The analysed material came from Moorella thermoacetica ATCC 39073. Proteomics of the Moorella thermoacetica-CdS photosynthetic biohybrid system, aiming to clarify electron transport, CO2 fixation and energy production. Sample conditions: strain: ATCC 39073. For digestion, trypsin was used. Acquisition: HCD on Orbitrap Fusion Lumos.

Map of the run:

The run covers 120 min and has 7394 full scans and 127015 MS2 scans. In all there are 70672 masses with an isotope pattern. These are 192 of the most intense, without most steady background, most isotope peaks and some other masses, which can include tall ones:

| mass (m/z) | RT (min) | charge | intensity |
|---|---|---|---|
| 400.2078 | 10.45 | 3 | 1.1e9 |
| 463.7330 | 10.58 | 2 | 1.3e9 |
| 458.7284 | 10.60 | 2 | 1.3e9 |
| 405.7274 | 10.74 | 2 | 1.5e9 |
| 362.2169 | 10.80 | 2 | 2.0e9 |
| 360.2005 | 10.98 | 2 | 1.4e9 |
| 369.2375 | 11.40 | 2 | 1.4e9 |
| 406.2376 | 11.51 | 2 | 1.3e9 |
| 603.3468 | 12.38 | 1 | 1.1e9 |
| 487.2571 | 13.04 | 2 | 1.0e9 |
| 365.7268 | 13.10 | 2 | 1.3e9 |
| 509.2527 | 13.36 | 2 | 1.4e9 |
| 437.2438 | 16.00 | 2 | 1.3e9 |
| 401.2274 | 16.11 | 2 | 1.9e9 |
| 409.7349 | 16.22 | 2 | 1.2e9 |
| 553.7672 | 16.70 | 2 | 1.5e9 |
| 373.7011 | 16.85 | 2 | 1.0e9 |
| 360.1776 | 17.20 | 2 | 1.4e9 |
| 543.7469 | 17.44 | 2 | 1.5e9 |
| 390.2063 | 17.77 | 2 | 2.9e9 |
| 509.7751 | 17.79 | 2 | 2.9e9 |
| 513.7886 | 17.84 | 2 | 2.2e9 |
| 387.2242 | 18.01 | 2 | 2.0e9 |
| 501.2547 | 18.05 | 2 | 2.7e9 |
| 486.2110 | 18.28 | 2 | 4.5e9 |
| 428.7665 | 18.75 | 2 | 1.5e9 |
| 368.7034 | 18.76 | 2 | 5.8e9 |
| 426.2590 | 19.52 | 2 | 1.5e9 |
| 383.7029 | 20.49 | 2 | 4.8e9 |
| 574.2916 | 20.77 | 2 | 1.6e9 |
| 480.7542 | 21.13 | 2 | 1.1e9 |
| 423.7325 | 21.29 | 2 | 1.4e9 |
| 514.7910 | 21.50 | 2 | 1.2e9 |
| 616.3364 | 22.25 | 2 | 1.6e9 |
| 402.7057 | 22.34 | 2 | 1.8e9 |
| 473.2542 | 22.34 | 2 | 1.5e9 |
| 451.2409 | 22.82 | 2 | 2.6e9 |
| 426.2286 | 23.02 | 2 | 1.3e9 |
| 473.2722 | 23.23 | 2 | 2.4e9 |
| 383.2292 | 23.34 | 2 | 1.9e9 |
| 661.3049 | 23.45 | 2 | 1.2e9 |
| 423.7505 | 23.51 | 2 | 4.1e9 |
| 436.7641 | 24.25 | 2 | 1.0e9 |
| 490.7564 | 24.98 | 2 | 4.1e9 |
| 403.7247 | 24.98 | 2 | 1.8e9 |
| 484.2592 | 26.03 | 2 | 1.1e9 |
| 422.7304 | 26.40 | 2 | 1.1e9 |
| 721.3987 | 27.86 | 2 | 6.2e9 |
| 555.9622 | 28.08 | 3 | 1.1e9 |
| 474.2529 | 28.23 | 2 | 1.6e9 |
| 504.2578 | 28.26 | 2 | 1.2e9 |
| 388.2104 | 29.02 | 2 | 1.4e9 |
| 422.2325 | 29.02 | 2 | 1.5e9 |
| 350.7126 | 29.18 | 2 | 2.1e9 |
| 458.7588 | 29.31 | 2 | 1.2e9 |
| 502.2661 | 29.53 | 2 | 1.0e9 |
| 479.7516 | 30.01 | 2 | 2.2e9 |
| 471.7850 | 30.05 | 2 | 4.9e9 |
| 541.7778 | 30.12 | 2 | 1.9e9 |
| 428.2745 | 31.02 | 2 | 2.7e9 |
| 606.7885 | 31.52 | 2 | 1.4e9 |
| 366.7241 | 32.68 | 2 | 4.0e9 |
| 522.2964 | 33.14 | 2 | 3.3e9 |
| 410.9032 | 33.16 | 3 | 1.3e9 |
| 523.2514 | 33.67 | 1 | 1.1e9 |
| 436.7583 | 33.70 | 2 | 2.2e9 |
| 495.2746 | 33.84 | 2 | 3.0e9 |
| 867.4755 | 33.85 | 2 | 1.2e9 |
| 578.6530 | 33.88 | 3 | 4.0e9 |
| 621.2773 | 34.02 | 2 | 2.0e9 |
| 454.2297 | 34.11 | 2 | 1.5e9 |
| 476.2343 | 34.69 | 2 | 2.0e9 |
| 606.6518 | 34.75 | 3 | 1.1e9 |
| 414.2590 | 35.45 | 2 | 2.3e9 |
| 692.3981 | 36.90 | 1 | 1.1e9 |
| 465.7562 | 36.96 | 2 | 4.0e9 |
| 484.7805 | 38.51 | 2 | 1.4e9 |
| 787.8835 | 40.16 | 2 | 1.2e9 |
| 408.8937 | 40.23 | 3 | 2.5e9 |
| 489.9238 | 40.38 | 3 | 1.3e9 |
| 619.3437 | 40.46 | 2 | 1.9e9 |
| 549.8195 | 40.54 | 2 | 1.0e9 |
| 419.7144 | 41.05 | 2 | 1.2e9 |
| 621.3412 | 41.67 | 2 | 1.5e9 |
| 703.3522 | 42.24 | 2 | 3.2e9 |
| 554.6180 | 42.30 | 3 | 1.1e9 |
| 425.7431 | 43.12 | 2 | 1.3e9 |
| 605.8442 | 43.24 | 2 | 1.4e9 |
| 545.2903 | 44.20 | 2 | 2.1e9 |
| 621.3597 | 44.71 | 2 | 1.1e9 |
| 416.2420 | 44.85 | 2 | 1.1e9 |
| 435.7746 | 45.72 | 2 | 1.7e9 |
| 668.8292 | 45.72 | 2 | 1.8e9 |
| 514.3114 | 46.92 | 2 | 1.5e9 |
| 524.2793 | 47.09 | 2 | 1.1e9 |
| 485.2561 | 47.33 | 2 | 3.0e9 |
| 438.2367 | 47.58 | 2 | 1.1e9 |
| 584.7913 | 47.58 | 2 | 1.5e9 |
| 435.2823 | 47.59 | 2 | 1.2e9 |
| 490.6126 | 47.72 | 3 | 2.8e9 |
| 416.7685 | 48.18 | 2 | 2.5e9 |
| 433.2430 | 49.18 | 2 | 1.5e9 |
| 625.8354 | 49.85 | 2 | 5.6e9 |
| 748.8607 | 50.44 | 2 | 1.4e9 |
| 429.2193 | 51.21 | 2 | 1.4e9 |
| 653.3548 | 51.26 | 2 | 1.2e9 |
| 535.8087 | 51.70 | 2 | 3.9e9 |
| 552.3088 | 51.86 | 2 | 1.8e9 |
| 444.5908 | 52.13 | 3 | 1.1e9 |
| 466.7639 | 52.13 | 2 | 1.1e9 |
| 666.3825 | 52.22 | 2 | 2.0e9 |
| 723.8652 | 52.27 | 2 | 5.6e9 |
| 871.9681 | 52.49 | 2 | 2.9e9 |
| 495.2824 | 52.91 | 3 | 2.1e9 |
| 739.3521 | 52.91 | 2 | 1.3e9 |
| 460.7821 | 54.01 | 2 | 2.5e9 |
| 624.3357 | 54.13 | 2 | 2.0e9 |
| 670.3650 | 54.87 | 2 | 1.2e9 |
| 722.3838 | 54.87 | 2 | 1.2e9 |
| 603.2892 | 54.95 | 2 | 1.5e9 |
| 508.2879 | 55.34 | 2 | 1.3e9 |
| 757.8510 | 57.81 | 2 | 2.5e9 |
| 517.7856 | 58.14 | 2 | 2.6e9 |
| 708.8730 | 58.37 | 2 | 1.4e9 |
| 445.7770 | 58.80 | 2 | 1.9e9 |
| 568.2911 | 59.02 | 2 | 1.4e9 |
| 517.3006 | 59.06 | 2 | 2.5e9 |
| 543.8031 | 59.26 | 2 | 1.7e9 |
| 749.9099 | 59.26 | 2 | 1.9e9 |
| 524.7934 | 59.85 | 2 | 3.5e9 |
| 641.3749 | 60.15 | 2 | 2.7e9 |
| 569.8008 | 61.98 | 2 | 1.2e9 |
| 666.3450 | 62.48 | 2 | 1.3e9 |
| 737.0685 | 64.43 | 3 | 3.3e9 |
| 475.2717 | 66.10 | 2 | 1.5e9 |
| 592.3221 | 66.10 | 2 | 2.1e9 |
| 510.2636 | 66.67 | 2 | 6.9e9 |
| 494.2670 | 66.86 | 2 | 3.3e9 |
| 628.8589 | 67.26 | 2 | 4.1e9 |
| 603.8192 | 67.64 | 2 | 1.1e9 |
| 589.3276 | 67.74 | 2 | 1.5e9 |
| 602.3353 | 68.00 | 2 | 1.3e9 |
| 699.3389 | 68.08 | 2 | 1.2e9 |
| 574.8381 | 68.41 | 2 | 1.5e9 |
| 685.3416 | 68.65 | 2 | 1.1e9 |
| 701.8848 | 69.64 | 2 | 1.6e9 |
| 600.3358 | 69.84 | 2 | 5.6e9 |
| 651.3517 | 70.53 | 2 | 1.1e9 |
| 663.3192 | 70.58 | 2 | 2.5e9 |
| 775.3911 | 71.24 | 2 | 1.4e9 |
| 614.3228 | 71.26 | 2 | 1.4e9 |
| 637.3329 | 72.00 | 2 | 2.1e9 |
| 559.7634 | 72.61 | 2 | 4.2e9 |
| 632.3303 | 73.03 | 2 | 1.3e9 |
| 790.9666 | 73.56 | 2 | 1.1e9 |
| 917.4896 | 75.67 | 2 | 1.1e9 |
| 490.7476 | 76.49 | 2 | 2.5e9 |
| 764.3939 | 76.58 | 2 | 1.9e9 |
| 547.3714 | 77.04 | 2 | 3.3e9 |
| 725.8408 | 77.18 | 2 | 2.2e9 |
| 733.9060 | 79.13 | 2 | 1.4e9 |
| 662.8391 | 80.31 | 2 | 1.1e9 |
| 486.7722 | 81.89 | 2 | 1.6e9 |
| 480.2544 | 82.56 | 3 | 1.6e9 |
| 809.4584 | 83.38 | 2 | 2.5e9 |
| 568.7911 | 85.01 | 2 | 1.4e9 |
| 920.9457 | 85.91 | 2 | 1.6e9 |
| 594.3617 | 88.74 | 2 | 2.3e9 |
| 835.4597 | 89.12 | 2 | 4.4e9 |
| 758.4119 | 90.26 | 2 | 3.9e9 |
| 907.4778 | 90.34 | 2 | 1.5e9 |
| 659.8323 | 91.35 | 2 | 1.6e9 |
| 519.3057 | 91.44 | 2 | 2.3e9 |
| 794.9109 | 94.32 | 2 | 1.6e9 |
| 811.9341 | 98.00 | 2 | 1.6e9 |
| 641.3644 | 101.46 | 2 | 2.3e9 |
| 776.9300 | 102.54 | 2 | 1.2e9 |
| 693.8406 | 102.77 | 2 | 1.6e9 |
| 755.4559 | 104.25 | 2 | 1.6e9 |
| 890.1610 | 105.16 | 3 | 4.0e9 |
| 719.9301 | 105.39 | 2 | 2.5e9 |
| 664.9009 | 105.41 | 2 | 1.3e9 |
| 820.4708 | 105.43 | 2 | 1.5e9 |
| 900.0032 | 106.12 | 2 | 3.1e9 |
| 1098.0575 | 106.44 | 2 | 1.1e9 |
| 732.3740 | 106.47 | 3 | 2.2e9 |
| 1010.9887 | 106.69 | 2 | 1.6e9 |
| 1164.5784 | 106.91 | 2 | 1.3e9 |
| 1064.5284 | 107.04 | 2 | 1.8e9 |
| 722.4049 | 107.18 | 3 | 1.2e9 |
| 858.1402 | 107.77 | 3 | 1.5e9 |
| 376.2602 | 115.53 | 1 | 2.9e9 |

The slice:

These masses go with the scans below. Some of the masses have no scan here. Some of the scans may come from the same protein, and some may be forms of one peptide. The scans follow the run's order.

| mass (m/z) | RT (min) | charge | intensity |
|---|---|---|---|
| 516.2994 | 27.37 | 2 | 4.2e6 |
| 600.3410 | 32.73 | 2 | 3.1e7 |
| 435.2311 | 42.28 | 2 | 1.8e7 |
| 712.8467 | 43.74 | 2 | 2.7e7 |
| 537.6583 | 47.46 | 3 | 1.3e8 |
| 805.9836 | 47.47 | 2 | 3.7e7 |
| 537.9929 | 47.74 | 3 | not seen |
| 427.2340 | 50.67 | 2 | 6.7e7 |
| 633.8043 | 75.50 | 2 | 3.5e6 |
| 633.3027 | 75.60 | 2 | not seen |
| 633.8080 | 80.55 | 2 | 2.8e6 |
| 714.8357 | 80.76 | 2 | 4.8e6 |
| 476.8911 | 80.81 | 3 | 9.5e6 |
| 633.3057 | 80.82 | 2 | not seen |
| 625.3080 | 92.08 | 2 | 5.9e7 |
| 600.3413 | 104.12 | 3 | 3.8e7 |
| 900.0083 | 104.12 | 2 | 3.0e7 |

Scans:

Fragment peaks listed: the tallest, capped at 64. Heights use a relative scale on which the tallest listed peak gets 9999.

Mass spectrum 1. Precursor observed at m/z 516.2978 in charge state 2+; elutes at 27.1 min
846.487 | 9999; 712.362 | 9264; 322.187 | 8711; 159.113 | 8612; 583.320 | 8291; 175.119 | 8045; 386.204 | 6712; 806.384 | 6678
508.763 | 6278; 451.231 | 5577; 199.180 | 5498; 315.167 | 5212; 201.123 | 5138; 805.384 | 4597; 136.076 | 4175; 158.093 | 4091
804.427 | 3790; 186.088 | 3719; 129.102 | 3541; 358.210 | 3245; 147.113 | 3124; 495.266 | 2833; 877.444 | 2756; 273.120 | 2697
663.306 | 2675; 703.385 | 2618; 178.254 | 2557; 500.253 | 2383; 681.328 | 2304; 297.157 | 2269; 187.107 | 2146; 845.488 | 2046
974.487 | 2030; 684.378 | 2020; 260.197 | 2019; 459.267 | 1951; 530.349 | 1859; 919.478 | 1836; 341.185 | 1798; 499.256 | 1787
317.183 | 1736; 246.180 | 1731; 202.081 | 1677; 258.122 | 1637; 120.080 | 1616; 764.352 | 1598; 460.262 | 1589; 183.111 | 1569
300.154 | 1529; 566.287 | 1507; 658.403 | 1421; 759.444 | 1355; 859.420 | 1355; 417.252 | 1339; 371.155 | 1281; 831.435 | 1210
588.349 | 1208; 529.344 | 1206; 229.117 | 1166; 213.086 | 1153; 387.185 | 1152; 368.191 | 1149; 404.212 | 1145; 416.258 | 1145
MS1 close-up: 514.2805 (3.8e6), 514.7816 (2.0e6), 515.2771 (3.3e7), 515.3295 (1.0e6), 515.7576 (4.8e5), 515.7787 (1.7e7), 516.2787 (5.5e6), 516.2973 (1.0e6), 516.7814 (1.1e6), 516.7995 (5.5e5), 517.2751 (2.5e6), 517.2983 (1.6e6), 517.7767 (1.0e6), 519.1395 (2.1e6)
Fragment matches:
175.12  y1 +R
416.26  y3 +IQ
529.34  y4 +I
845.49  y7 +STQ
187.11  b2 +SV
158.09  y1-NH3
159.11  a2
Call: SVSTQIIQR
Assignment confidence: 0.55
Also possible: something unlisted [0.45]
Source protein: Adenylosuccinate lyase (Moth_2052, Q2RGU1), if the peptide is right

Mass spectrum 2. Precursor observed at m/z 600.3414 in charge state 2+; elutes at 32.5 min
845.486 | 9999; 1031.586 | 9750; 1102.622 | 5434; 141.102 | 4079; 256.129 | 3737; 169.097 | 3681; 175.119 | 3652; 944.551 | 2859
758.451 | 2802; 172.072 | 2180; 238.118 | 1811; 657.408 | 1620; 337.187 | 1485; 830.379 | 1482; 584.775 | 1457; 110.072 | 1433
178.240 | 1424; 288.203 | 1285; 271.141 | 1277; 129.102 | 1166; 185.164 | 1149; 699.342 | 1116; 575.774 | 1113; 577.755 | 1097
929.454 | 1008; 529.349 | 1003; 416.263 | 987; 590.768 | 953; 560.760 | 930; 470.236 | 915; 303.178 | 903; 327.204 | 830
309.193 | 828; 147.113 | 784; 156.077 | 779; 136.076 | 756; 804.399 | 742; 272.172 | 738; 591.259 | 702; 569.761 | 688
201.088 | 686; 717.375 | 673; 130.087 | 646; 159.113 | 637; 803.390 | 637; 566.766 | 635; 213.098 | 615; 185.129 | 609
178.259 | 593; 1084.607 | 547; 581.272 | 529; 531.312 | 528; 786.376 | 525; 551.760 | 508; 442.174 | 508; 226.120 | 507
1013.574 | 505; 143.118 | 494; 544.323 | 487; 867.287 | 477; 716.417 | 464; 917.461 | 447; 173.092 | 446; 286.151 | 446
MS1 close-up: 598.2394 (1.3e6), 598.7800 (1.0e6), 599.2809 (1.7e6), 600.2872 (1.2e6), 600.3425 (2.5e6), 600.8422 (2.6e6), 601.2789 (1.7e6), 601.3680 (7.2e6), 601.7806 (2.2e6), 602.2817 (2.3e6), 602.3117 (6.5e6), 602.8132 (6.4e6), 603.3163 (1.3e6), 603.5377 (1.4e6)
Fragment matches:
175.12  y1 +R
303.18  y2 +Q
416.26  y3 +I
529.35  y4 +I
657.41  y5 +Q
758.45  y6 +T
845.49  y7 +S
944.55  y8 +V
1031.59  y9 +S
1102.62  y10 +A
169.10  b2 +PA
256.13  b3 +S
286.15  y2-NH3
1013.57  y9-H2O
1084.61  y10-H2O
238.12  b3-H2O
337.19  b4-H2O
141.10  a2
Call: PASVSTQIIQR
Assignment confidence: 0.99
Source protein: Adenylosuccinate lyase (Moth_2052, Q2RGU1)

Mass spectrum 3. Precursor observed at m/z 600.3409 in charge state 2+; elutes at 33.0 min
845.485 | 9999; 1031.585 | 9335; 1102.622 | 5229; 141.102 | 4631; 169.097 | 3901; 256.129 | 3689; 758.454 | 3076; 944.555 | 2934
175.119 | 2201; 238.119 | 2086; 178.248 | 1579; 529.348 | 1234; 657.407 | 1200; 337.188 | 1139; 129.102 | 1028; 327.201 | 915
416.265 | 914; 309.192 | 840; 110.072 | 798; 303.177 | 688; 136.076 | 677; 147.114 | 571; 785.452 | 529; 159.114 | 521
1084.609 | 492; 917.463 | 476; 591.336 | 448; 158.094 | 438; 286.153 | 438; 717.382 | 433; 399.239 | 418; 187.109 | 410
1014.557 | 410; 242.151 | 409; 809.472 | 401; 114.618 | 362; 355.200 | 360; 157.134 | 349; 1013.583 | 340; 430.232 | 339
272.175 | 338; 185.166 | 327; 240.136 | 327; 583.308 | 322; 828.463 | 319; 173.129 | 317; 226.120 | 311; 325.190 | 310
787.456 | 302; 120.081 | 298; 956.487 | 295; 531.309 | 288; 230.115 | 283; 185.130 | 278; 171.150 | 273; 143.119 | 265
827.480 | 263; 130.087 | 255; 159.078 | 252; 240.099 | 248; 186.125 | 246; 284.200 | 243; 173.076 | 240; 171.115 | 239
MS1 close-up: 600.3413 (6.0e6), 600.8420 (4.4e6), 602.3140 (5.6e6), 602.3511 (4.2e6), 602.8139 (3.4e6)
Same precursor as scan 2 and at about the same time. Shared peaks include that scan's y3, y4, y5, y6, y7, y8, y9 and y10.
Fragment matches:
175.12  y1 +R
303.18  y2 +Q
416.27  y3 +I
529.35  y4 +I
657.41  y5 +Q
758.45  y6 +T
845.49  y7 +S
944.56  y8 +V
1031.59  y9 +S
1102.62  y10 +A
169.10  b2 +PA
256.13  b3 +S
355.20  b4 +V
158.09  y1-NH3
286.15  y2-NH3
399.24  y3-NH3
827.48  y7-H2O
828.46  y7-NH3
1013.58  y9-H2O
1014.56  y9-NH3
1084.61  y10-H2O
238.12  b3-H2O
337.19  b4-H2O
141.10  a2
327.20  a4
591.34  precursor-H2O 2+
159.08  internal AS
159.11  internal SV-CO
187.11  internal SV
230.12  internal TQ
242.15  internal QI
430.23  internal STQI
Call: PASVSTQIIQR
Assignment confidence: 0.99
Source protein: Adenylosuccinate lyase (Moth_2052, Q2RGU1)

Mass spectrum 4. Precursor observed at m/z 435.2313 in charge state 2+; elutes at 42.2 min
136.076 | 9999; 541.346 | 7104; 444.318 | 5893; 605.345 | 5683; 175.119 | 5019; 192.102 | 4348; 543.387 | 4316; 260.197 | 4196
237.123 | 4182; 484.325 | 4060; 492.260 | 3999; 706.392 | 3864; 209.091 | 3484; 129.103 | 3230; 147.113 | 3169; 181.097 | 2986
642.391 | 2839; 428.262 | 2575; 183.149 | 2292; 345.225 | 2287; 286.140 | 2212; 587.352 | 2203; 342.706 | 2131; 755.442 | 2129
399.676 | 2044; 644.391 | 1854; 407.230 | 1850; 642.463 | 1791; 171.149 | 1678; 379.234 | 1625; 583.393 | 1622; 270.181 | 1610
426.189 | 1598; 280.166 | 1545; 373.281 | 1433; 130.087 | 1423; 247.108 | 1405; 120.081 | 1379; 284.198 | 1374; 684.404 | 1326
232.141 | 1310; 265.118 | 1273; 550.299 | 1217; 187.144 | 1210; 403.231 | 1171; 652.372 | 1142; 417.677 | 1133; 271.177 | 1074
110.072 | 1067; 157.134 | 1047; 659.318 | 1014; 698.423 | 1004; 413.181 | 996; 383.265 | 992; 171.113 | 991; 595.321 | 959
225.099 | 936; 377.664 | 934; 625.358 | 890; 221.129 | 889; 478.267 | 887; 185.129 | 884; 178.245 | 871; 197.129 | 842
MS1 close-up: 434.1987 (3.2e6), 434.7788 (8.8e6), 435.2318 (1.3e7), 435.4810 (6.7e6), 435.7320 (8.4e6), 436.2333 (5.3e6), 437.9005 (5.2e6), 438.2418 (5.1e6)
Fragment matches:
175.12  y1 +R
232.14  y2 +G
345.23  y3 +I
492.26  y4 +M[Oxidation]
605.35  y5 +L
706.39  y6 +T
265.12  b2 +YT
428.26  y4-CH4SO
541.35  y5-CH4SO
642.39  y6-CH4SO
247.11  b2-H2O
237.12  a2
403.23  precursor-CH4SO 2+
136.08  immonium Y
Call: YTLM[Oxidation]IGR
Assignment confidence: 0.99
Source protein: Adenylosuccinate lyase (Moth_2052, Q2RGU1)

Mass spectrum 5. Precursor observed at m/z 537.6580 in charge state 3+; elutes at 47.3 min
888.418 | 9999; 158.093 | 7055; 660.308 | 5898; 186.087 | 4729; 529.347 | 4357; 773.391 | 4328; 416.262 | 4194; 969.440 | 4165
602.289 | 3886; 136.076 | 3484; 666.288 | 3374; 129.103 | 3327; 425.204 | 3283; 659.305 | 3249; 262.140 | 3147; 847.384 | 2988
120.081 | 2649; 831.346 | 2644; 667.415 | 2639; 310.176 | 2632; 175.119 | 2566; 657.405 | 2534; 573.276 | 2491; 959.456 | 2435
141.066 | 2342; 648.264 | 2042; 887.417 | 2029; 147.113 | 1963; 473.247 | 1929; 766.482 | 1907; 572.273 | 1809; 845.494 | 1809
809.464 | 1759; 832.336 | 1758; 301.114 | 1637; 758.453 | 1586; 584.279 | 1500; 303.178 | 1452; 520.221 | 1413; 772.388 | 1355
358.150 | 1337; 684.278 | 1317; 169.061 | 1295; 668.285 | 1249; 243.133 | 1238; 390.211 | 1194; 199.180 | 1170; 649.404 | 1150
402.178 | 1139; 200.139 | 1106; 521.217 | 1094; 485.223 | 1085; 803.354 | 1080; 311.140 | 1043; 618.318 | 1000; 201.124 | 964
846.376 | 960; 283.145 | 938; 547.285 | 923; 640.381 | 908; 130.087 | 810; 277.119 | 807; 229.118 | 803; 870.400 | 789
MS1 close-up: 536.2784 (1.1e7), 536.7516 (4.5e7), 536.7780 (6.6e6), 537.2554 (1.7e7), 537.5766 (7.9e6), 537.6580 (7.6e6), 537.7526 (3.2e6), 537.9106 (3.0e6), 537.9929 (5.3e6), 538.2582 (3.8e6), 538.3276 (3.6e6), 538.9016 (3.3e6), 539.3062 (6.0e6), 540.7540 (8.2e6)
Compared with scan 2, the neutral mass is about 411.28 Da heavier. The peaks in common include scan 2's y1, y2, y3, y4, y5 and y6. Shifted by that mass: that scan's b3 to 667.42 (b7 here).
Fragment matches:
175.12  y1 +R
303.18  y2 +Q
416.26  y3 +I
529.35  y4 +I
657.41  y5 +Q
758.45  y6 +T
667.42  b7
766.48  b8 +V
158.09  y1-NH3
640.38  y5-NH3
649.40  b7-H2O
Call: LGLKPASVSTQIIQR
Assignment confidence: 0.99
Source protein: Adenylosuccinate lyase (Moth_2052, Q2RGU1)
Likely co-fragmented peptide: NADLSFYDK (2+, m/z 536.75): y1 147.11, b2 186.09, y2 262.14, b3 301.11, y3 425.20, y4 572.27, y5 659.31, y6 772.39, y7 887.42

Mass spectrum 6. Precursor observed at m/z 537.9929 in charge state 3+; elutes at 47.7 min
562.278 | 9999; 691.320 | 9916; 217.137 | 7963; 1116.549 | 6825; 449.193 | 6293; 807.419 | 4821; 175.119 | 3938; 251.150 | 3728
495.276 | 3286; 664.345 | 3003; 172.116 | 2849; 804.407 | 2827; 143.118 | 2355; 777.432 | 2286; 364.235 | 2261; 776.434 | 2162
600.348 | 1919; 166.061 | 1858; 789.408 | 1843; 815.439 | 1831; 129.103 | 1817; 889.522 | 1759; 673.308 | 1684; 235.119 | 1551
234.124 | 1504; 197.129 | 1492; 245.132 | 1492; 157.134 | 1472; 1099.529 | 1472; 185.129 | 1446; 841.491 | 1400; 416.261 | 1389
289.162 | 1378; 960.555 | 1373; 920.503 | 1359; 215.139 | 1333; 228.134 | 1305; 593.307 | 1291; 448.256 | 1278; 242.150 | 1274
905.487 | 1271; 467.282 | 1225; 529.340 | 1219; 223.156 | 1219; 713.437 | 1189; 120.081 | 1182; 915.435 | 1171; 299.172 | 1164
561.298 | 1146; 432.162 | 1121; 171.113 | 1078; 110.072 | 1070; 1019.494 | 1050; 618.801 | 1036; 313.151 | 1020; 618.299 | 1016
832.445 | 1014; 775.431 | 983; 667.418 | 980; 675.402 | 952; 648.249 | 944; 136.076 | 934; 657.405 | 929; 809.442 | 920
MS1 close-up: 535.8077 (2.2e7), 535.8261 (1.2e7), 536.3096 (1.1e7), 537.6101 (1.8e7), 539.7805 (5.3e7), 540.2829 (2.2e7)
Fragment matches:
175.12  y1 +R
416.26  y3 +IQ
529.34  y4 +I
657.41  y5 +Q
600.35  y11 2+
171.11  b2 +LG
667.42  b7
143.12  a2
Call: LGLKPASVSTQIIQR selected as M+1
Assignment confidence: 0.85
Also possible: something unlisted [0.15]
Source protein: Adenylosuccinate lyase (Moth_2052, Q2RGU1)

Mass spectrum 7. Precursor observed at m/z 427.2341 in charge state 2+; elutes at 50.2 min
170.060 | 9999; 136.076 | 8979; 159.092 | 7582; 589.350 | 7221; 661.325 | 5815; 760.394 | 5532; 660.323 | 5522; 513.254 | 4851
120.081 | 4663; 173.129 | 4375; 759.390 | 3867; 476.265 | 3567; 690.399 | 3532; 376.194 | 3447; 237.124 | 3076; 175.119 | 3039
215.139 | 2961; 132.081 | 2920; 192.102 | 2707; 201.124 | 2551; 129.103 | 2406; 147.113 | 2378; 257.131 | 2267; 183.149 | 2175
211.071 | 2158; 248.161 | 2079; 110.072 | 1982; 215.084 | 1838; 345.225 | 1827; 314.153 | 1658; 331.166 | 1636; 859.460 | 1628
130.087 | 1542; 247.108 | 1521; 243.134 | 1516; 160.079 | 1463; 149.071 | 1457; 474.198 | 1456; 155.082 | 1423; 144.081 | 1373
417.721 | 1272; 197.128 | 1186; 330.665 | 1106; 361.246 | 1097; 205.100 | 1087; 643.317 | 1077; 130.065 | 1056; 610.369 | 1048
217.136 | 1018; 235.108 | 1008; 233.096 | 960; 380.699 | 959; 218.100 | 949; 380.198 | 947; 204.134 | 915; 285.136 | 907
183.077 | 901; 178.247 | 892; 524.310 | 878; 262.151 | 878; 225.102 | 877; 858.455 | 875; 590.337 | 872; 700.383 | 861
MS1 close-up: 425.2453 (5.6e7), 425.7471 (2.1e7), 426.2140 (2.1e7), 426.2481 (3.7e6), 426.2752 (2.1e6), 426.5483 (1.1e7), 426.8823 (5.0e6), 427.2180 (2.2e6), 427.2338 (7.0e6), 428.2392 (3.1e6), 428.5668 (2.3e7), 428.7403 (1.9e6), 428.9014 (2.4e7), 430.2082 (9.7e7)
Compared with scan 4, the neutral mass is about 15.99 Da lighter. The peaks in common include that scan's y1 and y3. Shifted by that mass: that scan's y4 to 476.27, y5 to 589.35, y6 to 690.40.
Fragment matches:
175.12  y1 +R
345.23  y3 +IG
476.27  y4 +M
589.35  y5 +L
690.40  y6 +T
247.11  b2-H2O
237.12  a2
136.08  immonium Y
Call: YTLMIGR
Assignment confidence: 0.99
Source protein: Adenylosuccinate lyase (Moth_2052, Q2RGU1)
Likely co-fragmented peptide: WMTVVFHNSR (3+, m/z 426.22): y2 262.15, y3 376.19, y4 513.25, y5 660.32, y6 759.39, y7 858.46

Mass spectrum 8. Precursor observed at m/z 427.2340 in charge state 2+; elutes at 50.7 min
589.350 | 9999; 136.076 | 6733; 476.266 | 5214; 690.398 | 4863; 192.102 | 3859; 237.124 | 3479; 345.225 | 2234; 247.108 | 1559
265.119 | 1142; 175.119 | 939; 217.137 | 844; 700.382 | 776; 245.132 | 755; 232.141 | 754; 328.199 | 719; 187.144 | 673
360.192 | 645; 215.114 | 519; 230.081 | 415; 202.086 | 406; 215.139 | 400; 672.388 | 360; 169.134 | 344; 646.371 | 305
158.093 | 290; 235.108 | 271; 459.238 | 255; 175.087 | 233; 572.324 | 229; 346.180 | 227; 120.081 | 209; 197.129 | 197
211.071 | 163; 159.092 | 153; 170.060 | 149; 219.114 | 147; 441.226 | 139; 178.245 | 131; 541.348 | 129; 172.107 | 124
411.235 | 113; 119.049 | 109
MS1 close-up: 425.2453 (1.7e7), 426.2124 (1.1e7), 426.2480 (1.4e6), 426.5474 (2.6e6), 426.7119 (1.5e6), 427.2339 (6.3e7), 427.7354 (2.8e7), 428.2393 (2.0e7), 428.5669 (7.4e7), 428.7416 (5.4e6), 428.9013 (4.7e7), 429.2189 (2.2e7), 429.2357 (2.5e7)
The same precursor as scan 7 and at about the same time. Recurring here: that scan's y1, y3, y4, y5 and y6.
Fragment matches:
175.12  y1 +R
232.14  y2 +G
345.23  y3 +I
476.27  y4 +M
589.35  y5 +L
690.40  y6 +T
265.12  b2 +YT
158.09  y1-NH3
215.11  y2-NH3
328.20  y3-NH3
459.24  y4-NH3
572.32  y5-NH3
672.39  y6-H2O
247.11  b2-H2O
360.19  b3-H2O
237.12  a2
187.14  internal TL-CO
197.13  internal TL-H2O
215.14  internal TL
217.14  internal LM-CO
245.13  internal LM
346.18  internal TLM
136.08  immonium Y
Call: YTLMIGR
Assignment confidence: 0.99
Source protein: Adenylosuccinate lyase (Moth_2052, Q2RGU1)

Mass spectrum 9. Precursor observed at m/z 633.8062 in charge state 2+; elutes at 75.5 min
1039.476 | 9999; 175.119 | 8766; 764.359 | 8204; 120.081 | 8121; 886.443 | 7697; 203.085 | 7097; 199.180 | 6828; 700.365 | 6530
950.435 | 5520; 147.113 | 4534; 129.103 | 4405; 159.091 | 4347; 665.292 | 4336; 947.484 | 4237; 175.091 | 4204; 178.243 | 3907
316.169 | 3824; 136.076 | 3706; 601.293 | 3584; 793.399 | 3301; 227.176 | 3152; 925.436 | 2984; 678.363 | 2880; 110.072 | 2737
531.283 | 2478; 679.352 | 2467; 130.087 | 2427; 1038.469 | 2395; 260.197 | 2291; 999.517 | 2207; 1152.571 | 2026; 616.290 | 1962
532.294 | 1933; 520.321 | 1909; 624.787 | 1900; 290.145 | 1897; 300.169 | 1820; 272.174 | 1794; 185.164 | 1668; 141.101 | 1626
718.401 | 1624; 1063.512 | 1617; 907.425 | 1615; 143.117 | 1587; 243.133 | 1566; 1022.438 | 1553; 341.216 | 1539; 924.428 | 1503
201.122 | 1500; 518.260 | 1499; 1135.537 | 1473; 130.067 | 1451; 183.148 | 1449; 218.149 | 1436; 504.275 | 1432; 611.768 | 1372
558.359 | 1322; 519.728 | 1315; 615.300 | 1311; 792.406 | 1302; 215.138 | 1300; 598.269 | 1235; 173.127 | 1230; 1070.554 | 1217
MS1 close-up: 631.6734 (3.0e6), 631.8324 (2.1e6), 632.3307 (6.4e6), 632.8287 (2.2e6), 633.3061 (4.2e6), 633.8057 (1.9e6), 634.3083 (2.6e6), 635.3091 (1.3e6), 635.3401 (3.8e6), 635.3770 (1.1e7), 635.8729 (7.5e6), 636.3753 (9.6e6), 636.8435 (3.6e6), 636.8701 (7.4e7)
Fragment matches:
175.12  y1 +R
290.15  y2 +D
518.26  y4 +EV
665.29  y5 +M[Oxidation]
764.36  y6 +V
950.44  y7 +W
1063.51  y8 +L
203.09  b2 +MA
316.17  b3 +L
601.29  y5-CH4SO
700.37  y6-CH4SO
886.44  y7-CH4SO
175.09  a2
624.79  precursor-NH3 2+
159.09  immonium W
Call: MALWVM[Oxidation]EVDR selected as M+1
Assignment confidence: 0.99
Source protein: Adenylosuccinate lyase (Moth_2052, Q2RGU1)

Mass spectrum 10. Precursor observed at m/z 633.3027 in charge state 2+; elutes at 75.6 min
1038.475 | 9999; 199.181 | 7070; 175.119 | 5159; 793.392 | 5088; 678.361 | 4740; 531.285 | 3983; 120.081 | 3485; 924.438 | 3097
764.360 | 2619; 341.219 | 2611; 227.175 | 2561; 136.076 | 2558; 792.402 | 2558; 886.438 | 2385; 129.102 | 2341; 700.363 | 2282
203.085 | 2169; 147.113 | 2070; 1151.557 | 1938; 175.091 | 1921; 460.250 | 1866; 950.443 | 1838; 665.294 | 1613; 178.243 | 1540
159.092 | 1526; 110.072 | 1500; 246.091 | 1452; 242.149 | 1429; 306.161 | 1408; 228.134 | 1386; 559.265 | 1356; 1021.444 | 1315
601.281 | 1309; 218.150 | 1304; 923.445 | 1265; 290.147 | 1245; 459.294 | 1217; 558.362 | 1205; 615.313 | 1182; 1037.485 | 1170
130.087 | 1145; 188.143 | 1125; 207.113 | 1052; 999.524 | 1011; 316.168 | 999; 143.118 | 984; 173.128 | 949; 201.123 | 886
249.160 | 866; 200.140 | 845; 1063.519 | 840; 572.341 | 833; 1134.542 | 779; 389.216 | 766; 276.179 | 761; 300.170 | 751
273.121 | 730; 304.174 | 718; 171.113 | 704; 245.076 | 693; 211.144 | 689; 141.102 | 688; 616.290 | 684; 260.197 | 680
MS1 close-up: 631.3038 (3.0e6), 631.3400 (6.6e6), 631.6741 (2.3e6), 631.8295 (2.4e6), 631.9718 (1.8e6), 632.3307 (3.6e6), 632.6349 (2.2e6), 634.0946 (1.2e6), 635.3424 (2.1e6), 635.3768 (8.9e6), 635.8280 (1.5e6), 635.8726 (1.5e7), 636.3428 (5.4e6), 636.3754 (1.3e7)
Fragment matches:
175.12  y1 +R
290.15  y2 +D
389.22  y3 +V
665.29  y5 +M[Oxidation]E
764.36  y6 +V
950.44  y7 +W
1063.52  y8 +L
203.09  b2 +MA
316.17  b3 +L
273.12  y2-NH3
700.36  y6-CH4SO
886.44  y7-CH4SO
999.52  y8-CH4SO
559.27  y9-NH3 2+
175.09  a2
159.09  immonium W
Call: MALWVM[Oxidation]EVDR
Assignment confidence: 0.99
Source protein: Adenylosuccinate lyase (Moth_2052, Q2RGU1)
Likely co-fragmented peptide: ILNMNFAAVDR (2+, m/z 632.33): b2 227.18, b3 341.22, y4 460.25, y5 531.29, y6 678.36, y7 792.40, y8 923.45, y9 1037.49

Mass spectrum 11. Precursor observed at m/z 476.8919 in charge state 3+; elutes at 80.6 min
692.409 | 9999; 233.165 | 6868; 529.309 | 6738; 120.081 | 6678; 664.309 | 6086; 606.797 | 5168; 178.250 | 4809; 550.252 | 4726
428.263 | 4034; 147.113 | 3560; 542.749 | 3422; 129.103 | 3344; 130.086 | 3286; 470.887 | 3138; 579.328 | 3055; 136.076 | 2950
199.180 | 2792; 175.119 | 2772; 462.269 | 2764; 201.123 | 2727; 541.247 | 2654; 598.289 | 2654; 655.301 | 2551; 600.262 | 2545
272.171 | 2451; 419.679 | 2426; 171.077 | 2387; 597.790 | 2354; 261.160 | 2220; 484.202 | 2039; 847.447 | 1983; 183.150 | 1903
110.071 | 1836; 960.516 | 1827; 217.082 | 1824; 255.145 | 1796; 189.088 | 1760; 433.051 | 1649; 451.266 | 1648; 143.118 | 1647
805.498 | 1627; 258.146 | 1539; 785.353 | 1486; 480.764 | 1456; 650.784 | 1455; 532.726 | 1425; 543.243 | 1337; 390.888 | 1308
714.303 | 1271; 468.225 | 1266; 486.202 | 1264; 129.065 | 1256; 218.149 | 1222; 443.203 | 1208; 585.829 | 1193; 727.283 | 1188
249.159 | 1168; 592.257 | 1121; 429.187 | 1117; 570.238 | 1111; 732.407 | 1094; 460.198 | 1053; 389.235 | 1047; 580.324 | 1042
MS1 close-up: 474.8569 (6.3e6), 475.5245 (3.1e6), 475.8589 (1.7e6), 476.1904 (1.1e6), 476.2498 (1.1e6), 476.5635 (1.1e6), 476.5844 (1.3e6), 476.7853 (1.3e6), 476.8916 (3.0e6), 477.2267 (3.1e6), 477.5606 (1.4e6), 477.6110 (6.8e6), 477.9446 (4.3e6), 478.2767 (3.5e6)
Fragment matches:
147.11  y1 +K
218.15  y2 +A
462.27  y4 +PF
429.19  y7 2+ +VE[Cation:Ca]E
550.25  y9 2+ +LE
606.80  y10 2+ +I
664.31  y11 2+ +D
217.08  b2 +TD
129.10  y1-H2O
130.09  y1-NH3
201.12  y2-NH3
541.25  y9-H2O 2+
597.79  y10-H2O 2+
598.29  y10-NH3 2+
655.30  y11-H2O 2+
189.09  a2
470.89  precursor-H2O 3+
120.08  immonium F
Call: TDILEVEEPFAK + a calcium ion in place of two protons (+37.947 Da) (site open)
Assignment confidence: 0.90
Source protein: Adenylosuccinate lyase (Moth_2052, Q2RGU1)

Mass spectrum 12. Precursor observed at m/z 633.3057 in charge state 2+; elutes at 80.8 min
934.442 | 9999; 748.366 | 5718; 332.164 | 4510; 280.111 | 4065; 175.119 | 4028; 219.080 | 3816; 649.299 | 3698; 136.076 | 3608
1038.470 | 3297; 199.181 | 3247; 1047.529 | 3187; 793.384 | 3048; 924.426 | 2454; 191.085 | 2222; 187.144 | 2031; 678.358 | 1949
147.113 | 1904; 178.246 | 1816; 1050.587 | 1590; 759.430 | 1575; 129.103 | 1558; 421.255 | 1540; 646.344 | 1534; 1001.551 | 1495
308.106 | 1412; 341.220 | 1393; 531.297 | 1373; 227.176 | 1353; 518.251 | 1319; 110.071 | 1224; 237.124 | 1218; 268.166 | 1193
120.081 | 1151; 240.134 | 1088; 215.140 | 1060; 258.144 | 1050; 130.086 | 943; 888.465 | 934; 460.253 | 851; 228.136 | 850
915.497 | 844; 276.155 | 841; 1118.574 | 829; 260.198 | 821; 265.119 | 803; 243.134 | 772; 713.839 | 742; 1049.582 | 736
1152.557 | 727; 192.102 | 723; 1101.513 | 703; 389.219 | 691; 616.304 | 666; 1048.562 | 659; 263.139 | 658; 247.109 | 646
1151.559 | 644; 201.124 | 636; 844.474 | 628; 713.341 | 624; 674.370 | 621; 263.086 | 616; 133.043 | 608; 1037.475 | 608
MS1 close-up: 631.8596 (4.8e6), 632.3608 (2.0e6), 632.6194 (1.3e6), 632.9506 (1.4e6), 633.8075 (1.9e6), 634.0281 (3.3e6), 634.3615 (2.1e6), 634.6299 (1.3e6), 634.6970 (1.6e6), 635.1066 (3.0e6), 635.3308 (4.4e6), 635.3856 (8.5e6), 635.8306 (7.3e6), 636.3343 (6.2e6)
Fragment matches:
175.12  y1 +R
389.22  y3 +VD
649.30  y5 +ME
934.44  y7 +WV
1047.53  y8 +L
1118.57  y9 +A
219.08  b2 +M[Oxidation]A
332.16  b3 +L
518.25  b4 +W
748.37  b6 +VM
268.17  b3-CH4SO
191.09  a2
Call: M[Oxidation]ALWVMEVDR
Assignment confidence: 0.99
Source protein: Adenylosuccinate lyase (Moth_2052, Q2RGU1)
Likely co-fragmented peptide: YTLELDGVDLK (2+, m/z 633.33): y1 147.11, y2 260.20, b2 265.12, y6 646.34, y7 759.43, y8 888.47, y9 1001.55

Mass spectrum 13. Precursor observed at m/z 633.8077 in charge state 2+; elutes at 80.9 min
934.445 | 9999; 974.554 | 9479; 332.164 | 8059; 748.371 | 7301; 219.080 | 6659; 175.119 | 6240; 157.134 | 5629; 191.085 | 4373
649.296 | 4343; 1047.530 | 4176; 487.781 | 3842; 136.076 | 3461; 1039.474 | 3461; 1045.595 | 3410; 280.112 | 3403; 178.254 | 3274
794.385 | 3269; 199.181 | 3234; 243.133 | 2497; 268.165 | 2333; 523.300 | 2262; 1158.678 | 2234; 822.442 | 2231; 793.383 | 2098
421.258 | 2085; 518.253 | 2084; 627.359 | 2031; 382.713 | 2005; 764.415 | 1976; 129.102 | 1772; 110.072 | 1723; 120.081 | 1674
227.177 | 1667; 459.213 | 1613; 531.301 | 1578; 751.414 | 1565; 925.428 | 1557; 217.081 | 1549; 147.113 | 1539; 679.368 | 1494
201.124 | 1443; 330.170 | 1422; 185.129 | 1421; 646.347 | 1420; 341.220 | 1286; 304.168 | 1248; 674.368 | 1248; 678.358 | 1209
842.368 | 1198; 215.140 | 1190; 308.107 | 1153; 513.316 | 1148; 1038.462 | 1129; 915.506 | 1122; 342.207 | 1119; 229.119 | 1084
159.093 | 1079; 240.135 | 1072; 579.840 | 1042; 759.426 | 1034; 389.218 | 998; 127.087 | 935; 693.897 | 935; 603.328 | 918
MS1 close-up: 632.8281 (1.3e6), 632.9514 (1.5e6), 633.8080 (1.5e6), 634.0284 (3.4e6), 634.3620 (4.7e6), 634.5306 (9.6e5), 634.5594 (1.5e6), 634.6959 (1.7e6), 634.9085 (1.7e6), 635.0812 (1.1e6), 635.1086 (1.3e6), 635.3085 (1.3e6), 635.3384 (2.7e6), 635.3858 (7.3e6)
Fragment matches:
175.12  y1 +R
389.22  y3 +VD
649.30  y5 +ME
748.37  y6 +V
934.45  y7 +W
1047.53  y8 +L
219.08  b2 +M[Oxidation]A
332.16  b3 +L
459.21  y7-NH3 2+
268.17  b3-CH4SO
191.09  a2
304.17  a3
159.09  immonium W
Call: M[Oxidation]ALWVMEVDR selected as M+1
Assignment confidence: 0.99
Source protein: Adenylosuccinate lyase (Moth_2052, Q2RGU1)

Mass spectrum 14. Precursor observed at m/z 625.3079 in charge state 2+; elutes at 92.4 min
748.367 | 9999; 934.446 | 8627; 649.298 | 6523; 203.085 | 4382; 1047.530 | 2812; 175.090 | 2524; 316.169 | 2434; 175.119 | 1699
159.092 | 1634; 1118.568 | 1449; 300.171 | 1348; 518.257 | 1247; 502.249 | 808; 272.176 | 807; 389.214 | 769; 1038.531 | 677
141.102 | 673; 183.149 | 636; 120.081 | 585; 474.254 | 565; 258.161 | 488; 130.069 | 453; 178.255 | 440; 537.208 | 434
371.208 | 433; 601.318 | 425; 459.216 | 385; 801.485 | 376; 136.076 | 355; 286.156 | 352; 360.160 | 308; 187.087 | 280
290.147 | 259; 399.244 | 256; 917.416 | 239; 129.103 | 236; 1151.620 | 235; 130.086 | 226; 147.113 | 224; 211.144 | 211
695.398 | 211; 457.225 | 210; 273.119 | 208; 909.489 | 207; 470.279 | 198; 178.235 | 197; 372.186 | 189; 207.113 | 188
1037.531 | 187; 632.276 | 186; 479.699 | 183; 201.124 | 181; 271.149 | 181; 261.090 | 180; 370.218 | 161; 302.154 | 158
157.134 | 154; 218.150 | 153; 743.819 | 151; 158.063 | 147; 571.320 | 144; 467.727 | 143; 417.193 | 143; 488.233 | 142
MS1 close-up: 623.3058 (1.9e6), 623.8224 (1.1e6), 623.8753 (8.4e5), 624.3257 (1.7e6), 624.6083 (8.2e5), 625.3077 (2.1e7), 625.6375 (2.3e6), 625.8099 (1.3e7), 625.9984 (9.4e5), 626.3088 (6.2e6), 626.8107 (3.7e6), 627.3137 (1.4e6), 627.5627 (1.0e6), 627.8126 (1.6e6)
Relative to scan 10, this peptide measures about 15.99 Da lighter. Shared peaks include scan 10's b2, b3, y1, y2 and y3. Shifted by that mass: that scan's y5 to 649.30, y6 to 748.37, y7 to 934.45, y8 to 1047.53.
Fragment matches:
175.12  y1 +R
290.15  y2 +D
389.21  y3 +V
518.26  y4 +E
649.30  y5 +M
748.37  y6 +V
934.45  y7 +W
467.73  y7 2+
1047.53  y8 +L
1118.57  y9 +A
203.09  b2 +MA
316.17  b3 +L
502.25  b4 +W
601.32  b5 +V
273.12  y2-NH3
371.21  y3-H2O
372.19  y3-NH3
632.28  y5-NH3
917.42  y7-NH3
459.22  y7-NH3 2+
175.09  a2
474.25  a4
258.16  internal WV-CO
261.09  internal ME
272.18  internal LW-CO
286.16  internal WV
300.17  internal LW
360.16  internal VME
417.19  internal WVM
470.28  internal ALWV
159.09  immonium W
Call: MALWVMEVDR
Assignment confidence: 0.99
Source protein: Adenylosuccinate lyase (Moth_2052, Q2RGU1)

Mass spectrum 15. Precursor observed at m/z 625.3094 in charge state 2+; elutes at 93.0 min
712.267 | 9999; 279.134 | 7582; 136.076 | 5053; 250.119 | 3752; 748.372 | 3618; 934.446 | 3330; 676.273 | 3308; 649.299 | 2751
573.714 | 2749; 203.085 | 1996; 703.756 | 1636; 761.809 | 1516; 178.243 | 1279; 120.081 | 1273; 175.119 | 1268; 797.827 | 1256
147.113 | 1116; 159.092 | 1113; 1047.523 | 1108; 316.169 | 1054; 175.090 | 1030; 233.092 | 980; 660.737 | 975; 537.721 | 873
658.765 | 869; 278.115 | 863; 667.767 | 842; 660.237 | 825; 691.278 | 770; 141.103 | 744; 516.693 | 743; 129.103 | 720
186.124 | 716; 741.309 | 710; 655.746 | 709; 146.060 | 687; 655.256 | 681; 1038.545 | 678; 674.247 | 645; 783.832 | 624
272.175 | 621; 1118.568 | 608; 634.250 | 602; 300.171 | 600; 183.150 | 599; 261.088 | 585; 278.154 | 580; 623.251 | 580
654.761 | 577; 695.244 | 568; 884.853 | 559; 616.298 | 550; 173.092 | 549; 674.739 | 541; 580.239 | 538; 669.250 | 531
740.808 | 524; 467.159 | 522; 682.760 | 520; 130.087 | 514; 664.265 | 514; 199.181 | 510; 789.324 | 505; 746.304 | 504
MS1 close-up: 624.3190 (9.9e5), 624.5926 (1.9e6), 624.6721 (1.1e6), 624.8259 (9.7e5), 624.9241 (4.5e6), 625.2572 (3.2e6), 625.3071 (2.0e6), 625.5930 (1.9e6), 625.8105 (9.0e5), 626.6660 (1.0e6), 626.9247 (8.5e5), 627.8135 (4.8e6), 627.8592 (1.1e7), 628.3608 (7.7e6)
Same precursor as scan 14. Recurring here: that scan's b2, b3, y1, y5, y6, y7, y8 and y9.
Fragment matches:
175.12  y1 +R
649.30  y5
748.37  y6 +V
934.45  y7 +W
1047.52  y8 +L
1118.57  y9 +A
203.09  b2 +MA
316.17  b3 +L
175.09  a2
616.30  precursor-H2O 2+
159.09  immonium W
Call: MALWVMEVDR
Assignment confidence: 0.99
Source protein: Adenylosuccinate lyase (Moth_2052, Q2RGU1)

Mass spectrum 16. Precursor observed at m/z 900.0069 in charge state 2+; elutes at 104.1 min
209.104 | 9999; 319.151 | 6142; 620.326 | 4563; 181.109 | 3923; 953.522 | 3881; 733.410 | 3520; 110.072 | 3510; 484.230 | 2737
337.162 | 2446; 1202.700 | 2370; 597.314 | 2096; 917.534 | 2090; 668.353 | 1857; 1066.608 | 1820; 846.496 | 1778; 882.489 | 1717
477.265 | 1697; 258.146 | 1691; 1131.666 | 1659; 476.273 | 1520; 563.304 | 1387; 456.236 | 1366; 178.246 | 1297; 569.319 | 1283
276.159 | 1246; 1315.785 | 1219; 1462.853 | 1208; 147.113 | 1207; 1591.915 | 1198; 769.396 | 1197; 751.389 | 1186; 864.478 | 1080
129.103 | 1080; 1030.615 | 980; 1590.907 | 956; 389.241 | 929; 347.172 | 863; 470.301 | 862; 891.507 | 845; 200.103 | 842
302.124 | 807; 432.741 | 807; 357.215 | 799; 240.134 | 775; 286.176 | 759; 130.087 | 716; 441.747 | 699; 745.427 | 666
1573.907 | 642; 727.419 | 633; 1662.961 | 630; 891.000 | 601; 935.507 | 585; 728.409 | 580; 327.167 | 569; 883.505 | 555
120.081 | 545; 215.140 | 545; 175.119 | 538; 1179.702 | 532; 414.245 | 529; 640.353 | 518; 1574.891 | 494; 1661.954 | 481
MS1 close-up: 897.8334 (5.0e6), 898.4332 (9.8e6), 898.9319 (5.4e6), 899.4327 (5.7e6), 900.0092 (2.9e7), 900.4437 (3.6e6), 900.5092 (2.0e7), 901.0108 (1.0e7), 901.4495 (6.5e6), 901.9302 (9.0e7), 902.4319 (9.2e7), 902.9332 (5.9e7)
Fragment matches:
147.11  y1 +K
276.16  y2 +E
389.24  y3 +L
476.27  y4 +S
563.30  y5 +S
620.33  y6 +G
733.41  y7 +I
846.50  y8 +I
917.53  y9 +A
1030.62  y10 +L
1131.67  y11 +T
1202.70  y12 +A
1315.79  y13 +L
1462.85  y14 +F
1590.91  y15 +Q
1661.95  y16 +A
209.10  b2 +HA
337.16  b3 +Q
484.23  b4 +F
597.31  b5 +L
668.35  b6 +A
769.40  b7 +T
882.49  b8 +L
441.75  b8 2+
953.52  b9 +A
477.27  b9 2+
1066.61  b10 +I
1179.70  b11 +I
129.10  y1-H2O
130.09  y1-NH3
258.15  y2-H2O
319.15  b3-H2O
751.39  b7-H2O
864.48  b8-H2O
432.74  b8-H2O 2+
935.51  b9-H2O
181.11  a2
456.24  a4
569.32  a5
640.35  a6
891.00  precursor-H2O 2+
200.10  internal AQ
215.14  internal TL
286.18  internal LAT
347.17  internal AQF
357.22  internal ATLA
110.07  immonium H
120.08  immonium F
891.51  precursor-H2O 2+ isotope
1591.92  y15 isotope
1662.96  y16 isotope
Call: HAQFLATLAIIGSSLEK
Assignment confidence: 0.99
Source protein: Adenylosuccinate lyase (Moth_2052, Q2RGU1)

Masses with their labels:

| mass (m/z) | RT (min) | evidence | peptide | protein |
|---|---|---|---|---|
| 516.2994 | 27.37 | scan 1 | SVSTQIIQR (uncertain) | Adenylosuccinate lyase (Q2RGU1), if the peptide is right |
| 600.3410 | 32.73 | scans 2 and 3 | PASVSTQIIQR | Adenylosuccinate lyase (Q2RGU1) |
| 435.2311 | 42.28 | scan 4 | YTLM[Oxidation]IGR | Adenylosuccinate lyase (Q2RGU1) |
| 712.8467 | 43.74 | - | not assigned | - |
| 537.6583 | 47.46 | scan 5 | LGLKPASVSTQIIQR | Adenylosuccinate lyase (Q2RGU1) |
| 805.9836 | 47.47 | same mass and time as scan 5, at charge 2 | LGLKPASVSTQIIQR | Adenylosuccinate lyase (Q2RGU1) |
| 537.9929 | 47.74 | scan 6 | LGLKPASVSTQIIQR selected as M+1 | Adenylosuccinate lyase (Q2RGU1) |
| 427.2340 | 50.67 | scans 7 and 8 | YTLMIGR | Adenylosuccinate lyase (Q2RGU1) |
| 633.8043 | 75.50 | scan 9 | MALWVM[Oxidation]EVDR selected as M+1 | Adenylosuccinate lyase (Q2RGU1) |
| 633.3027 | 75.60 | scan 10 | MALWVM[Oxidation]EVDR | Adenylosuccinate lyase (Q2RGU1) |
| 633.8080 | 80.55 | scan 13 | M[Oxidation]ALWVMEVDR selected as M+1 | Adenylosuccinate lyase (Q2RGU1) |
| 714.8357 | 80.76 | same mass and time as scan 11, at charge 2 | TDILEVEEPFAK with a calcium ion in place of two protons (+37.947 Da); the site is not settled | Adenylosuccinate lyase (Q2RGU1) |
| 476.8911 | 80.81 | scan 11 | TDILEVEEPFAK with a calcium ion in place of two protons (+37.947 Da); the site is not settled | Adenylosuccinate lyase (Q2RGU1) |
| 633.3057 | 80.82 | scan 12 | M[Oxidation]ALWVMEVDR | Adenylosuccinate lyase (Q2RGU1) |
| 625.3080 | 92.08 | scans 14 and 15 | MALWVMEVDR | Adenylosuccinate lyase (Q2RGU1) |
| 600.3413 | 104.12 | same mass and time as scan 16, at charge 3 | HAQFLATLAIIGSSLEK | Adenylosuccinate lyase (Q2RGU1) |
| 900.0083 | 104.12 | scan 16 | HAQFLATLAIIGSSLEK | Adenylosuccinate lyase (Q2RGU1) |

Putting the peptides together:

- Scans 2, 3, 4, 5, 6, 7, 8, 9, 10, 11, 12, 13, 14, 15 and 16: 6 peptides of Adenylosuccinate lyase (Moth_2052, Q2RGU1). These scans cover residues 133-139, 154-163, 202-216, 219-235 and 246-257 of its 431 residues. Scan 1 may belong here too.